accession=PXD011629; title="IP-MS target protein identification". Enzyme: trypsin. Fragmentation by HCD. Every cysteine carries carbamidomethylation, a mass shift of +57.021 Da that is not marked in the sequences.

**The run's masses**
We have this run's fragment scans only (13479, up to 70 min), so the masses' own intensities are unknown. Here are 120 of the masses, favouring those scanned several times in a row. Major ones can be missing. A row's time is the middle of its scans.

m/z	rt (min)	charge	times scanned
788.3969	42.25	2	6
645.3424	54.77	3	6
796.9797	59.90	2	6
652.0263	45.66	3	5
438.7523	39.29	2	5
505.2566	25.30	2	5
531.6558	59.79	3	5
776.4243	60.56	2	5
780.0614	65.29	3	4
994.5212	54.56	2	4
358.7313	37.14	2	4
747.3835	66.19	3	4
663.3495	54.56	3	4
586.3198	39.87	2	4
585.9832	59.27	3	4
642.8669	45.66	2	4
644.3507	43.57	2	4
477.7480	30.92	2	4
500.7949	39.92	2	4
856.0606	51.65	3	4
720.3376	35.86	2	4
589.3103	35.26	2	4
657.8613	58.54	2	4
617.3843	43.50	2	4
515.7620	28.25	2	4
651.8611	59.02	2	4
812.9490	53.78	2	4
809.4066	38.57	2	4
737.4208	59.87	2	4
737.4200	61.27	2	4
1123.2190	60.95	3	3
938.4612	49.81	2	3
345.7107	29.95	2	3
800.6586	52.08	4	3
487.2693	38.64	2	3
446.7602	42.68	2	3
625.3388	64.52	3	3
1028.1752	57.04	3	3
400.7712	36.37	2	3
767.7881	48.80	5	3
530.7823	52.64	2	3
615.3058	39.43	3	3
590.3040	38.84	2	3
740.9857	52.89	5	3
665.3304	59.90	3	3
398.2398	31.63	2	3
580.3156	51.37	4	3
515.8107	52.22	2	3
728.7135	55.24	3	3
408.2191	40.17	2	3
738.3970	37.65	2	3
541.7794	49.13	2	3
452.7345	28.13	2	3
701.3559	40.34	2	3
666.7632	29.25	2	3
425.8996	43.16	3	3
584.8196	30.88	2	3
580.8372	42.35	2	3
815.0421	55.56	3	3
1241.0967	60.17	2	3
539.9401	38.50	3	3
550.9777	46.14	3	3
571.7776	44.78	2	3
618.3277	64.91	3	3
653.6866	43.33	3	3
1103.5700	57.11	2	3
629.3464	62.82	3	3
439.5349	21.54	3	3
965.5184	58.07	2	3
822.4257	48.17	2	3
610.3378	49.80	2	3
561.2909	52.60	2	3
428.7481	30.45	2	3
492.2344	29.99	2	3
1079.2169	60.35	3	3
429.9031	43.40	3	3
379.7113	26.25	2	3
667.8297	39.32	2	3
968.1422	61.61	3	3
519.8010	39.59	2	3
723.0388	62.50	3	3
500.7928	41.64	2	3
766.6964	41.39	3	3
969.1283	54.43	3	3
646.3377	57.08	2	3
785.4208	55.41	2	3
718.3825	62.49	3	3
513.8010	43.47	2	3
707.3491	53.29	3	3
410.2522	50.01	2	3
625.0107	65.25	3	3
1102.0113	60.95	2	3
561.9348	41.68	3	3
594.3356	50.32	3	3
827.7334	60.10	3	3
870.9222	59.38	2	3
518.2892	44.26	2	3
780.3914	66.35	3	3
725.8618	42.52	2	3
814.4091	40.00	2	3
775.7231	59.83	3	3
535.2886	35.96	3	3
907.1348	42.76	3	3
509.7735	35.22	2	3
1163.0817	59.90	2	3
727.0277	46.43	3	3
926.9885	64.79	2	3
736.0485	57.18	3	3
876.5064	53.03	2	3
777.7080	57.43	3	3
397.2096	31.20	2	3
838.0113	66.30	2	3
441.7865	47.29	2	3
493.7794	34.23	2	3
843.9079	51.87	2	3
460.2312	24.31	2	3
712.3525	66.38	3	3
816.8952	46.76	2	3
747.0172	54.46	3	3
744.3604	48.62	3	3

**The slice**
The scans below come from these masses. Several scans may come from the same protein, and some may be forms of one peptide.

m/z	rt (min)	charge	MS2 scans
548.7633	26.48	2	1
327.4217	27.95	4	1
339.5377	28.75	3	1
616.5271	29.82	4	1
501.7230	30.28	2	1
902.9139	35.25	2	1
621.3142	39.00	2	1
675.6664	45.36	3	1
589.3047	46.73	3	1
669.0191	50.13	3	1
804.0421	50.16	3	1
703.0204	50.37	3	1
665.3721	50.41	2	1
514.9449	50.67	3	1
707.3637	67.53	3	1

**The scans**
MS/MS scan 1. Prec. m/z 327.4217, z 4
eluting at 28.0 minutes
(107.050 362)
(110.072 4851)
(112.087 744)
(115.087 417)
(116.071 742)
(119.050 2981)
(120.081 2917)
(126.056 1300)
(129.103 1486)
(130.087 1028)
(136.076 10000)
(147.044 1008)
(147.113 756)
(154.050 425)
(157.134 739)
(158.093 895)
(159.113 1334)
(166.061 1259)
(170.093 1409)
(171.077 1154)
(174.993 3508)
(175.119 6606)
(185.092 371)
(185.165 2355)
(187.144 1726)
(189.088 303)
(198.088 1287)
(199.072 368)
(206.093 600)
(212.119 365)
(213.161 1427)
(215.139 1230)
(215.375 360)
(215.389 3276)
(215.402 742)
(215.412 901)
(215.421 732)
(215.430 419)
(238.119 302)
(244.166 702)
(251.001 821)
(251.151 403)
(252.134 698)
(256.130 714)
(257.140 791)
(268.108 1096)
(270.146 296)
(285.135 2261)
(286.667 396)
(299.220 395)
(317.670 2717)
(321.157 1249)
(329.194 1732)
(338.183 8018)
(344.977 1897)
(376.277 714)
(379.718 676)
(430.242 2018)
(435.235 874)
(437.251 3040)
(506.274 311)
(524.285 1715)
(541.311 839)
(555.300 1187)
Peak labels:
ion	m/z
y1 +R	175.119
y3 +PG	329.194
y5 2+ +SR	286.667
y7 2+ +SV	379.718
y8 2+ +T	430.242
y1-NH3	158.093
y5-NH3	555.300
immonium H	110.072
immonium R-NH3	112.087
immonium F	120.081
immonium Y	136.076
Top hit: YFHTSVSRPGR
Reliability: fairly confident
Other contenders: n/a
Source protein: HLA class I histocompatibility antigen, alpha chain E (HLA-E, P13747, Homo sapiens)

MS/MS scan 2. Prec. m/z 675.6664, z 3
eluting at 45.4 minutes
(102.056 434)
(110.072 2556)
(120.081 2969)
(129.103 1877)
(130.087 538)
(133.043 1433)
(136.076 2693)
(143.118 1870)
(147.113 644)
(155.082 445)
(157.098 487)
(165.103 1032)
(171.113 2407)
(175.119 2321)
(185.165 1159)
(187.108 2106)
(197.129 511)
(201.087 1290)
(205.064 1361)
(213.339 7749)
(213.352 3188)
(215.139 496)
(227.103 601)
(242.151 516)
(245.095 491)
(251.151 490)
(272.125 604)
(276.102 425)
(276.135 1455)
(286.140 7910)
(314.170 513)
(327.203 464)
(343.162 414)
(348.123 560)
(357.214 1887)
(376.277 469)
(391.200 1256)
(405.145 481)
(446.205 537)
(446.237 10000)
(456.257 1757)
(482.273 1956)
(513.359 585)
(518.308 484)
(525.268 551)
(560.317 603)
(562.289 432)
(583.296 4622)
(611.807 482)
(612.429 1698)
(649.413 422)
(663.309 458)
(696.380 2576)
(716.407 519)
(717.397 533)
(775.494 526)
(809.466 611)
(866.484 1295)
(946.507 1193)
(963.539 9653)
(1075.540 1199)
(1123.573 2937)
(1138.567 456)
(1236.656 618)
Peak labels:
ion	m/z
y1 +R	175.119
y4 +PSS	446.237
y5 +H	583.296
y6 +L	696.380
y7 +L	809.466
y8 +G	866.484
y9 +P	963.539
y9 2+	482.273
y10 +C	1123.573
y10 2+	562.289
y11 +L	1236.656
b2 +LG	171.113
b3 +D	286.140
y9-NH3	946.507
b6-CH4SO	525.268
a2	143.118
int VG-CO	129.103
int PG	155.082
int VG	157.098
int AE	201.087
int GM[+15.9949]	205.064
int LH	251.151
int GDV	272.125
int GM[+15.9949]A	276.102
int AEL	314.170
int M[+15.9949]AE	348.123
int GM[+15.9949]AE	405.145
int PGLLH	518.308
immonium E	102.056
immonium H	110.072
immonium C(cam)	133.043
Top hit: LGDVGM[+15.9949]AELCPGLLHPSSR
Reliability: confident
Other contenders: n/a
Source protein: Ribonuclease inhibitor (RNH1, P13489, Homo sapiens)

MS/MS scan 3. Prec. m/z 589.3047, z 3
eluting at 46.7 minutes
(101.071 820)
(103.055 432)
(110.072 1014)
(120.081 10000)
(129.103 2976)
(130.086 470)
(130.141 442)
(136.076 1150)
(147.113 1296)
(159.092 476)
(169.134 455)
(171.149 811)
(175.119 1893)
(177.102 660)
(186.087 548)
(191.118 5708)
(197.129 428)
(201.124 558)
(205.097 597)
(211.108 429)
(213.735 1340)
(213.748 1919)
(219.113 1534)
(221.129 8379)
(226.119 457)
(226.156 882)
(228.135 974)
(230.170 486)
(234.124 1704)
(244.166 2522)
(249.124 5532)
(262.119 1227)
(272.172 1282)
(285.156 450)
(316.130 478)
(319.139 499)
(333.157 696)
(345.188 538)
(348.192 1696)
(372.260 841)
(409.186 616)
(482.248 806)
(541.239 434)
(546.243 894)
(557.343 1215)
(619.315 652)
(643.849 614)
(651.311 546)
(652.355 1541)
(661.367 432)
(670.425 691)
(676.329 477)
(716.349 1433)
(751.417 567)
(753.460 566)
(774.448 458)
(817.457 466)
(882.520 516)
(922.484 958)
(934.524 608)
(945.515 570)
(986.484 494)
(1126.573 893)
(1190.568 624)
Peak labels:
ion	m/z
y1 +K	147.113
y2 +P	244.166
y3 +K	372.260
y5 +GQ	557.343
y6 +L	670.425
y7 +M[+15.9949]	817.457
y8 +Q	945.515
y12 2+	643.849
b2 +AF	219.113
b3 +N	333.157
y1-H2O	129.103
y1-NH3	130.086
y2-H2O	226.156
y7-CH4SO	753.460
b3-NH3	316.130
a2	191.118
int NGL	285.156
int NFG	319.139
int FNF	409.186
immonium Q	101.071
immonium F	120.081
Top hit: AFNFGNGLQM[+15.9949]LGQKPK
Reliability: confident
Other contenders: n/a
Source protein: Fatty acid CoA ligase Acsl3 (ACSL3, O95573, Homo sapiens)

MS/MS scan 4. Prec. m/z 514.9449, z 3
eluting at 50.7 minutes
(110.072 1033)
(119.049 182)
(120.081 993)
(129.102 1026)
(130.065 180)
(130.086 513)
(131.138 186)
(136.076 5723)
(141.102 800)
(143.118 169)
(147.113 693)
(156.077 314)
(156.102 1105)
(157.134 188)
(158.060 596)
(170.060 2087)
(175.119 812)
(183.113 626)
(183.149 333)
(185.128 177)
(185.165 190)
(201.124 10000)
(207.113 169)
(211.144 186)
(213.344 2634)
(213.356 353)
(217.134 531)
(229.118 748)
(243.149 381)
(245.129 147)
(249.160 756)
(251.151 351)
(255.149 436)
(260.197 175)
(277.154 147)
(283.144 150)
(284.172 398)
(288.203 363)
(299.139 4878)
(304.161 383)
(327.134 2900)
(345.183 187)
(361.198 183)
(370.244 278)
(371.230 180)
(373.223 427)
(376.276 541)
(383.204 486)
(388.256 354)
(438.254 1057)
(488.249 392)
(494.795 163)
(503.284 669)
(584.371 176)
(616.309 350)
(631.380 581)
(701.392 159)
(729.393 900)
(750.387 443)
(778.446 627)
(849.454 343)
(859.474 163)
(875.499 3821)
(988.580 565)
Peak labels:
ion	m/z
y1 +K	147.113
y2 +L	260.197
y3 +Q	388.256
y4 +D	503.284
y5 +K	631.380
y6 +F	778.446
y7 +P	875.499
y7 2+	438.254
y8 +L	988.580
y8 2+	494.795
b2 +DI	229.118
y1-H2O	129.102
y1-NH3	130.086
y3-H2O	370.244
y3-NH3	371.230
a2	201.124
int LP-CO	183.149
int LP	211.144
int PF-CO	217.134
int PF	245.129
int IY-CO	249.160
int IY	277.154
int YY-CO	299.139
int YY	327.134
int PFK	373.223
int PFKD	488.249
int PFKDQ	616.309
int PFKDQL	729.393
immonium F	120.081
immonium Y	136.076
Top hit: DIYYLPFKDQLK
Reliability: confident
Other contenders: n/a
Source protein: von Willebrand factor A domain-containing protein 8 (VWA8, A3KMH1, Homo sapiens)

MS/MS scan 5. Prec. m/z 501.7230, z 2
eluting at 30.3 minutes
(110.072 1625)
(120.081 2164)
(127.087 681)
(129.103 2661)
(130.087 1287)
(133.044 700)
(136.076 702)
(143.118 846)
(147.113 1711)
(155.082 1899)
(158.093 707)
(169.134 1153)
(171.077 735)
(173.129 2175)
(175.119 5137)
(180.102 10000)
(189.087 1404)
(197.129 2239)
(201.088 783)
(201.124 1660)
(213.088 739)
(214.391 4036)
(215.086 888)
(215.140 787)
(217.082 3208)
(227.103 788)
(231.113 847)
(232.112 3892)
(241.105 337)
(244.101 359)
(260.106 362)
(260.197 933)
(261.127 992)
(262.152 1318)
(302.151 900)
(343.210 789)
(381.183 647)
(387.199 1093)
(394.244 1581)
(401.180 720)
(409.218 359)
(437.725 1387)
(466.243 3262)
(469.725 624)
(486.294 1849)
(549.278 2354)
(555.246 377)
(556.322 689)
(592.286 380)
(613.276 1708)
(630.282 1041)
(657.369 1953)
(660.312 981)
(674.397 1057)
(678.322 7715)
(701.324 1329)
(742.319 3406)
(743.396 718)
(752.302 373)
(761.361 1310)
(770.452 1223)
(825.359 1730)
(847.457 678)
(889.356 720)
Peak labels:
ion	m/z
y1 +R	175.119
y2 +S	262.152
y3 +F	409.218
y4 +G	466.243
y5 +M[+15.9949]	613.276
y6 +E	742.319
y7 +M[+15.9949]	889.356
b2 +LM[+15.9949]	261.127
y1-NH3	158.093
y5-CH4SO	549.278
y6-CH4SO	678.322
y7-CH4SO	825.359
b2-CH4SO	197.129
prec-CH4SO 2+	469.725
immonium F	120.081
Top hit: LM[+15.9949]EM[+15.9949]GFSR
Reliability: confident
Other contenders: n/a
Source protein: Ubiquitin-associated domain-containing protein 2 (UBAC2, Q8NBM4, Homo sapiens) (or a close relative)

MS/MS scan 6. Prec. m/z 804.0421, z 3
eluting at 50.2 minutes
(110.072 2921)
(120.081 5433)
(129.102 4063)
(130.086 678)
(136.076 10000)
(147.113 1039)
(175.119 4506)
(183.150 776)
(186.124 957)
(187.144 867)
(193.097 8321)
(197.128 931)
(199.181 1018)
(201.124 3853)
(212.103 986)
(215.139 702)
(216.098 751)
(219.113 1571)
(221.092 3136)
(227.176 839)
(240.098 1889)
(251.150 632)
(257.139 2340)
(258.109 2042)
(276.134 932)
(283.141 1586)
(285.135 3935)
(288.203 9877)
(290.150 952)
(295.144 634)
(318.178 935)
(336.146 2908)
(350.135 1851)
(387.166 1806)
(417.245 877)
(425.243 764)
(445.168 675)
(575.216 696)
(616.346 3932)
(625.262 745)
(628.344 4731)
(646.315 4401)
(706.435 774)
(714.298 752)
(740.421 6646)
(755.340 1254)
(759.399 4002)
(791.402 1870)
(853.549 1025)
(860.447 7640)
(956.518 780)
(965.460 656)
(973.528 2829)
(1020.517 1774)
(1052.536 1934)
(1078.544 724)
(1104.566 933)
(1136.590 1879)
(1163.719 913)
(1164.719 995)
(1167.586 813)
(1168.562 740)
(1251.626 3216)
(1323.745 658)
Peak labels:
ion	m/z
y1 +R	175.119
y2 +L	288.203
y5 +NED	646.315
y6 +L	759.399
y7 +T	860.447
y8 +L	973.528
y9 +Y	1136.590
y10 +D	1251.626
b2 +GY	221.092
b3 +E	350.135
b5 +QF	625.262
a2	193.097
int GK	186.124
int LT-CO	187.144
int LT-H2O	197.128
int LT	215.139
int FA	219.113
int EQ-H2O	240.098
int EQ	258.109
int QF	276.134
immonium F	120.081
immonium Y	136.076
Top hit: GYEQFAYDGKDYLTLNEDLR
Reliability: confident
Other contenders: n/a
Source protein: HLA class I histocompatibility antigen, alpha chain E (HLA-E, P13747, Homo sapiens)

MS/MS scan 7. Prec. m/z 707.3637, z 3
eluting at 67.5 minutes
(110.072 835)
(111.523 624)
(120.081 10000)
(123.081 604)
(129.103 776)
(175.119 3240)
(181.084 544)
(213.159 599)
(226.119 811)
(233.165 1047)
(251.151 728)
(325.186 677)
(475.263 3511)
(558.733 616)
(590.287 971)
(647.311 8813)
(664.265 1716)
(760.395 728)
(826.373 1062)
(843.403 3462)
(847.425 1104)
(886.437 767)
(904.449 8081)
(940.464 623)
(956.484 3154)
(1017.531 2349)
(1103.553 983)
Peak labels:
ion	m/z
y1 +R	175.119
y4 +QAT	475.263
y5 +D	590.287
y6 +G	647.311
y7 +L	760.395
y8 +S	847.425
y9 +G	904.449
y10 +I	1017.531
b8	843.403
b9 +I	956.484
b10 +F	1103.553
y9-H2O	886.437
b8-NH3	826.373
int PQ	226.119
int PQV	325.186
immonium F	120.081
Top hit: DPQVNAFAIFIGSLGDQATR
Reliability: confident
Other contenders: n/a
Source protein: von Willebrand factor A domain-containing protein 8 (VWA8, A3KMH1, Homo sapiens)

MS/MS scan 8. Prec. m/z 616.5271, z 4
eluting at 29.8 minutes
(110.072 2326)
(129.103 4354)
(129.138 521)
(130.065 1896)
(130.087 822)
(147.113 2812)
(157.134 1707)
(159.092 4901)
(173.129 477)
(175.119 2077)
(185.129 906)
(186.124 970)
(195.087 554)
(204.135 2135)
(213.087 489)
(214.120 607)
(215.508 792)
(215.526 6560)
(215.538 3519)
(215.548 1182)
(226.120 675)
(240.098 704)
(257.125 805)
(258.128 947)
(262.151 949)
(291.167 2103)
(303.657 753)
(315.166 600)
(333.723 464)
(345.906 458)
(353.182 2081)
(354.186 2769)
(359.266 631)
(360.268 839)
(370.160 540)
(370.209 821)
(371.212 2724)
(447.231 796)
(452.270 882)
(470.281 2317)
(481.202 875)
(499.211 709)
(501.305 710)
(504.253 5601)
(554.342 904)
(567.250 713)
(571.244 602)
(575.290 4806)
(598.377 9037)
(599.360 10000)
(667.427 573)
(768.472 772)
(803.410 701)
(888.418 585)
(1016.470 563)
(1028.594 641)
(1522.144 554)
Peak labels:
ion	m/z
y1 +R	175.119
y5	447.231
y6 +G	504.253
y7 +A	575.290
b2 +HG	195.087
b5 +KED	567.250
int VGG	214.120
int GKE	315.166
immonium H	110.072
immonium W	159.092
Top hit: HGKEDPDNM[+15.9949]PHVGGNTWAGGTGGR
Reliability: fairly confident
Other contenders: n/a
Source protein: von Willebrand factor A domain-containing protein 8 (VWA8, A3KMH1, Homo sapiens)

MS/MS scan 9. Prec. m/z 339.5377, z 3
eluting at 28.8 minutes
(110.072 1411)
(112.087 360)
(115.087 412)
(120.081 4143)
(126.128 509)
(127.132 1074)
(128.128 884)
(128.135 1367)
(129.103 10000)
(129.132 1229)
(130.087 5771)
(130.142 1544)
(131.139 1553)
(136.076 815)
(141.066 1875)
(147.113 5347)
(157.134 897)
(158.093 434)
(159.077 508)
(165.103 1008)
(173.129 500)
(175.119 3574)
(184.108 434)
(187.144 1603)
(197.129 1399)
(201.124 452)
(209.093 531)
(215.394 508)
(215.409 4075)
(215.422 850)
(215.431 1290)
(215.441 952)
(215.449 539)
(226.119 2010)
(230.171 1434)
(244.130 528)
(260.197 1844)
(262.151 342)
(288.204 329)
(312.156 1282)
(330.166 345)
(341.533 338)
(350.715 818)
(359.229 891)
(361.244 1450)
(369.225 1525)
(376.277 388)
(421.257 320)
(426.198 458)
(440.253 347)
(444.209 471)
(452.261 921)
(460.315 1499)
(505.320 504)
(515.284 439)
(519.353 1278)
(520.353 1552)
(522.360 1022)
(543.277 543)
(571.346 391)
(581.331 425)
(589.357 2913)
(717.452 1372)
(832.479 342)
Peak labels:
ion	m/z
y1 +K	147.113
y2 +I	260.197
y3 +T	361.244
y4 +V	460.315
y5 +E	589.357
y6 +K	717.452
y6 2+	359.229
y7 +D	832.479
y8 2+ +A	452.261
y1-H2O	129.103
y1-NH3	130.087
y5-H2O	571.346
y6-NH3 2+	350.715
a2	157.134
int EVT-H2O	312.156
int EVT	330.166
int ADKE	444.209
Top hit: IADKEVTIK
Reliability: confident
Other contenders: n/a
Source protein: von Willebrand factor A domain-containing protein 8 (VWA8, A3KMH1, Homo sapiens)

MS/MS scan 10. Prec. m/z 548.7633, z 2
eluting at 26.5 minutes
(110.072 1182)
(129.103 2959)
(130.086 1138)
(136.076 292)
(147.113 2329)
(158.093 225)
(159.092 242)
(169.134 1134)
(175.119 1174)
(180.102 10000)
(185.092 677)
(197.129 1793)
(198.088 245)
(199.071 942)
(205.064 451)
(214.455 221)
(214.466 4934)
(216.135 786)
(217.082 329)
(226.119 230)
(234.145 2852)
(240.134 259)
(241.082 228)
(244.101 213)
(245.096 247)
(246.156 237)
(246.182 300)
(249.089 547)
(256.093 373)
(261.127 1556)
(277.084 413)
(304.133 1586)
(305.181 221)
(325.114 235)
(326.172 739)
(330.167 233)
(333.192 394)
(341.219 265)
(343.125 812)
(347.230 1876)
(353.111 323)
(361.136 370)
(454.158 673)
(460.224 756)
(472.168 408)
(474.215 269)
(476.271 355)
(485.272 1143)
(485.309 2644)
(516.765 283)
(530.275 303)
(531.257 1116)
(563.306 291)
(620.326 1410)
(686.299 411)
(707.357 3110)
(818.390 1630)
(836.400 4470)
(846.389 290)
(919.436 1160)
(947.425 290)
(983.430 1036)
Peak labels:
ion	m/z
y1 +K	147.113
y2 +S	234.145
y3 +L	347.230
y4 +E	476.271
y5 +S	563.306
y6 +G	620.326
y7 +S	707.357
y8 +E	836.400
y9 +M[+15.9949]	983.430
b2 +IM[+15.9949]	261.127
y1-H2O	129.103
y1-NH3	130.086
y2-H2O	216.135
y8-H2O	818.390
y9-CH4SO	919.436
b2-CH4SO	197.129
b3-CH4SO	326.172
b7-CH4SO	686.299
prec-CH4SO 2+	516.765
int SEL	330.167
int ESGS	361.136
Top hit: IM[+15.9949]ESGSELSK
Reliability: confident
Other contenders: n/a
Source protein: CCR4-NOT transcription complex subunit 9 (CNOT9, Q92600, Homo sapiens)

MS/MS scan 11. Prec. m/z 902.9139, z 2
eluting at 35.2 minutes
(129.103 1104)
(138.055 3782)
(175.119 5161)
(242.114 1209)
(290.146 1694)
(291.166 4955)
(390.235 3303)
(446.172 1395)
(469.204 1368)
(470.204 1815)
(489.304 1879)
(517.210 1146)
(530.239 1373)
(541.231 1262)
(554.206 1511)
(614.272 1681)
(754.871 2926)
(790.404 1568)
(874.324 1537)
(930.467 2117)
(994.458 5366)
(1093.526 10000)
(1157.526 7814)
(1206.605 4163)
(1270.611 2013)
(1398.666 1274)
Peak labels:
ion	m/z
y1 +R	175.119
y2 +D	290.146
y7	790.404
y9 +GM[+15.9949]	994.458
y10 +Y	1157.526
y11 +I	1270.611
y13 +GA	1398.666
y9-CH4SO	930.467
y10-CH4SO	1093.526
y11-CH4SO	1206.605
b3-H2O	242.114
b5-H2O	446.172
b6-H2O	517.210
Top hit: TTGM[+15.9949]GAIYGM[+15.9949]AQTTVDR
Reliability: fairly confident
Other contenders: n/a
Source protein: Sphingosine-1-phosphate lyase 1 (SGPL1, O95470, Homo sapiens)

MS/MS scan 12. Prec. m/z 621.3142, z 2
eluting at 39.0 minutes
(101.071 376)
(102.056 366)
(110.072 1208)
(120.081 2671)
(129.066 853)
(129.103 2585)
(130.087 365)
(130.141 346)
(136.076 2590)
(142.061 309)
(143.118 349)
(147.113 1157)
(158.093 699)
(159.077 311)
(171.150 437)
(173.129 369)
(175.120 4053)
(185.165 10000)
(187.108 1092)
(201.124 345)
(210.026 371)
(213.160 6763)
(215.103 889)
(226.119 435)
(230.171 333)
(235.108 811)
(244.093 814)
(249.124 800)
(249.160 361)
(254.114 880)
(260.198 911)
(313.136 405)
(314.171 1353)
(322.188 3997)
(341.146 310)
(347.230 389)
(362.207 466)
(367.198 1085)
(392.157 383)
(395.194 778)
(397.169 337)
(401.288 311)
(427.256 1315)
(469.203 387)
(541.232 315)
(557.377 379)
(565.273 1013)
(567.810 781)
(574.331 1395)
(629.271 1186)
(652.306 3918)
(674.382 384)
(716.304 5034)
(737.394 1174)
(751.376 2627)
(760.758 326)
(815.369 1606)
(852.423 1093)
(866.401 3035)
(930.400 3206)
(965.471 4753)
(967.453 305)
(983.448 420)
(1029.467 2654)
Peak labels:
ion	m/z
y1 +R	175.120
y5	629.271
y6 +S	716.304
y7 +V	815.369
y8 +D	930.400
y9 +V	1029.467
b2 +LV	213.160
b4 +VD	427.256
y1-NH3	158.093
y5-CH4SO	565.273
y6-CH4SO	652.306
y7-CH4SO	751.376
y8-CH4SO	866.401
y9-CH4SO	965.471
a2	185.165
int VS	187.108
int VD	215.103
int VVD	314.171
immonium Y	136.076
Top hit: LVVDVSGSM[+15.9949]YR
Reliability: confident
Other contenders: n/a
Source protein: von Willebrand factor A domain-containing protein 8 (VWA8, A3KMH1, Homo sapiens)

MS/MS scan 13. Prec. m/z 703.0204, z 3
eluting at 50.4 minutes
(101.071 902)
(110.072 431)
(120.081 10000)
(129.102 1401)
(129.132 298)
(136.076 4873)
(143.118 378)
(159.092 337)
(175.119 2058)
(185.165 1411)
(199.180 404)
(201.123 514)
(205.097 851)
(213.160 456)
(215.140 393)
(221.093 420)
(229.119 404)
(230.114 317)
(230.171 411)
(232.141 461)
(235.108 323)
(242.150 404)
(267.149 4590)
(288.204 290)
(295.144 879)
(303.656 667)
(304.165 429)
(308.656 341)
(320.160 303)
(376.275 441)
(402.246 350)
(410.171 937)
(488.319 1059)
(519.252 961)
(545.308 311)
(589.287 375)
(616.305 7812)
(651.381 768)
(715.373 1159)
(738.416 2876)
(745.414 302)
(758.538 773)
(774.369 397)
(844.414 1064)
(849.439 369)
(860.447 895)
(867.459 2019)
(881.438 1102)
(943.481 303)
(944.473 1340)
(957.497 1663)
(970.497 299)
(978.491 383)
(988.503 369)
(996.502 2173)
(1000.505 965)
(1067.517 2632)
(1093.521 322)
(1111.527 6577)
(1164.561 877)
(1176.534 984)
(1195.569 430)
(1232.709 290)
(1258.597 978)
Peak labels:
ion	m/z
y1 +R	175.119
y2 +G	232.141
y5 +GTE	519.252
y6 +P	616.305
y6 2+	308.656
y7 +V	715.373
y8 +E	844.414
y9 +V	943.481
y10 +G	1000.505
y17 3+	589.287
b7	774.369
b9 +AV	944.473
b11 +YG	1164.561
a2	199.180
int VYG	320.160
immonium Y	136.076
Top hit: LLDM[+15.9949]ADVAVYGVEVPGTEGR
Reliability: confident
Other contenders: n/a
Source protein: Long-chain fatty acid transport protein 4 (SLC27A4, Q6P1M0, Homo sapiens)
Likely interfering peptide: FFDEESYSLLR/2 at m/z 703.34, with y2 288.204, b2 295.144, b3 410.171, y4 488.319, y5 651.381, y6 738.416, y7 867.459, y8 996.502, y9 1111.527, y10 1258.597

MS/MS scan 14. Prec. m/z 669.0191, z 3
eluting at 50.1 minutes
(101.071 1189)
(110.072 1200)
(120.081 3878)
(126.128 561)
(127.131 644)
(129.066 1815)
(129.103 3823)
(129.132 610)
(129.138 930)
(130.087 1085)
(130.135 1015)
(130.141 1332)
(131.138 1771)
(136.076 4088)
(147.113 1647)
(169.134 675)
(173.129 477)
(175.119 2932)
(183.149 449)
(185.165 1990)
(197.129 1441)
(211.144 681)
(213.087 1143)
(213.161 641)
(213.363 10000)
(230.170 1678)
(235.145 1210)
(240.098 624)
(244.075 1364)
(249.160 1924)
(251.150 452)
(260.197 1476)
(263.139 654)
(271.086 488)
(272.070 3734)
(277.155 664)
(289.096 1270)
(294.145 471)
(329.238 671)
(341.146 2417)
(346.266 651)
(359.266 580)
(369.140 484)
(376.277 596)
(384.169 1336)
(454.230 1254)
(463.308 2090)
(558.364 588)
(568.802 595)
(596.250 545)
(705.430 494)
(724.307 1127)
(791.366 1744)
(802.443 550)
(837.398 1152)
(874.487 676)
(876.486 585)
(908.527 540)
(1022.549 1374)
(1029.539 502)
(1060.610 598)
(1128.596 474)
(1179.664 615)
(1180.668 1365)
Peak labels:
ion	m/z
y1 +K	147.113
y2 +L	260.197
y3 +V	359.266
y5 +AQ	558.364
y6 +F	705.430
y9 +DTT	1022.549
y14 2+	802.443
b2 +QC	289.096
y1-H2O	129.103
y1-NH3	130.087
b2-H2O	271.086
b2-NH3	272.070
b3-H2O	384.169
b5-H2O	596.250
b6-H2O	724.307
b7-H2O	837.398
a1	101.071
int PDQ	341.146
int LPDQ	454.230
immonium F	120.081
Top hit: QCLPDQLKDTTFAQVLK
Reliability: confident
Other contenders: n/a
Source protein: CCR4-NOT transcription complex subunit 9 (CNOT9, Q92600, Homo sapiens)

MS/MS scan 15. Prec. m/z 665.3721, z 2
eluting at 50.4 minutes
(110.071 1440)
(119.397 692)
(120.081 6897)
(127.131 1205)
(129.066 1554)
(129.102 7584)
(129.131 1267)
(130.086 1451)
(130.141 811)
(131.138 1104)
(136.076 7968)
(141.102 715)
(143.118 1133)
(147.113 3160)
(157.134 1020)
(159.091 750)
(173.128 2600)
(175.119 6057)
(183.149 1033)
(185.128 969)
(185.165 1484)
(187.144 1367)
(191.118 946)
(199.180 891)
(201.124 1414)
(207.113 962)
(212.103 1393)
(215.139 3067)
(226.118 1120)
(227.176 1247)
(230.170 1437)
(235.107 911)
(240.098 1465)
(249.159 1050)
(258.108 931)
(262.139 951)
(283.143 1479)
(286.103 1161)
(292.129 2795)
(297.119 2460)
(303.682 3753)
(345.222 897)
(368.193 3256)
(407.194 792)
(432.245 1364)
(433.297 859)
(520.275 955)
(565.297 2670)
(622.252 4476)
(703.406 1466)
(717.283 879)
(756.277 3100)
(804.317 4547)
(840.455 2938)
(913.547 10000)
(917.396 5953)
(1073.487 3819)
Peak labels: no ion series assigned
Top hit: no confident match

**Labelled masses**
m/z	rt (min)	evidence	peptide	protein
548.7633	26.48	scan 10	IM[+15.9949]ESGSELSK	CNOT9
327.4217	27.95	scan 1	YFHTSVSRPGR	HLA-E
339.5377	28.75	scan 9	IADKEVTIK	VWA8
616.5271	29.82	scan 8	HGKEDPDNM[+15.9949]PHVGGNTWAGGTGGR	VWA8
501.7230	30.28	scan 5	LM[+15.9949]EM[+15.9949]GFSR	UBAC2 (or a close relative)
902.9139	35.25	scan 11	TTGM[+15.9949]GAIYGM[+15.9949]AQTTVDR	SGPL1
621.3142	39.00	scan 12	LVVDVSGSM[+15.9949]YR	VWA8
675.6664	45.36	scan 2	LGDVGM[+15.9949]AELCPGLLHPSSR	RNH1
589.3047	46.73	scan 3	AFNFGNGLQM[+15.9949]LGQKPK	ACSL3
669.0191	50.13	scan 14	QCLPDQLKDTTFAQVLK	CNOT9
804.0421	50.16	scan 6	GYEQFAYDGKDYLTLNEDLR	HLA-E
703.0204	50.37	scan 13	LLDM[+15.9949]ADVAVYGVEVPGTEGR	SLC27A4
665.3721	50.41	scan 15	unassigned	-
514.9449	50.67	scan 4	DIYYLPFKDQLK	VWA8
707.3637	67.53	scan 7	DPQVNAFAIFIGSLGDQATR	VWA8

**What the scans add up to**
- Scans 1 and 6: 2 peptides of HLA class I histocompatibility antigen, alpha chain E (HLA-E, P13747, Homo sapiens). These scans cover residues 28-38 and 133-152 of its 358 residues.
- Scans 4, 7, 8, 9 and 12: 5 peptides of von Willebrand factor A domain-containing protein 8 (VWA8, A3KMH1, Homo sapiens). These scans cover residues 265-276, 396-404, 1553-1576, 1717-1727 and 1851-1870 of its 1905 residues.
- Scans 10 and 14: 2 peptides of CCR4-NOT transcription complex subunit 9 (CNOT9, Q92600, Homo sapiens). These scans cover residues 170-179 and 251-267 of its 299 residues.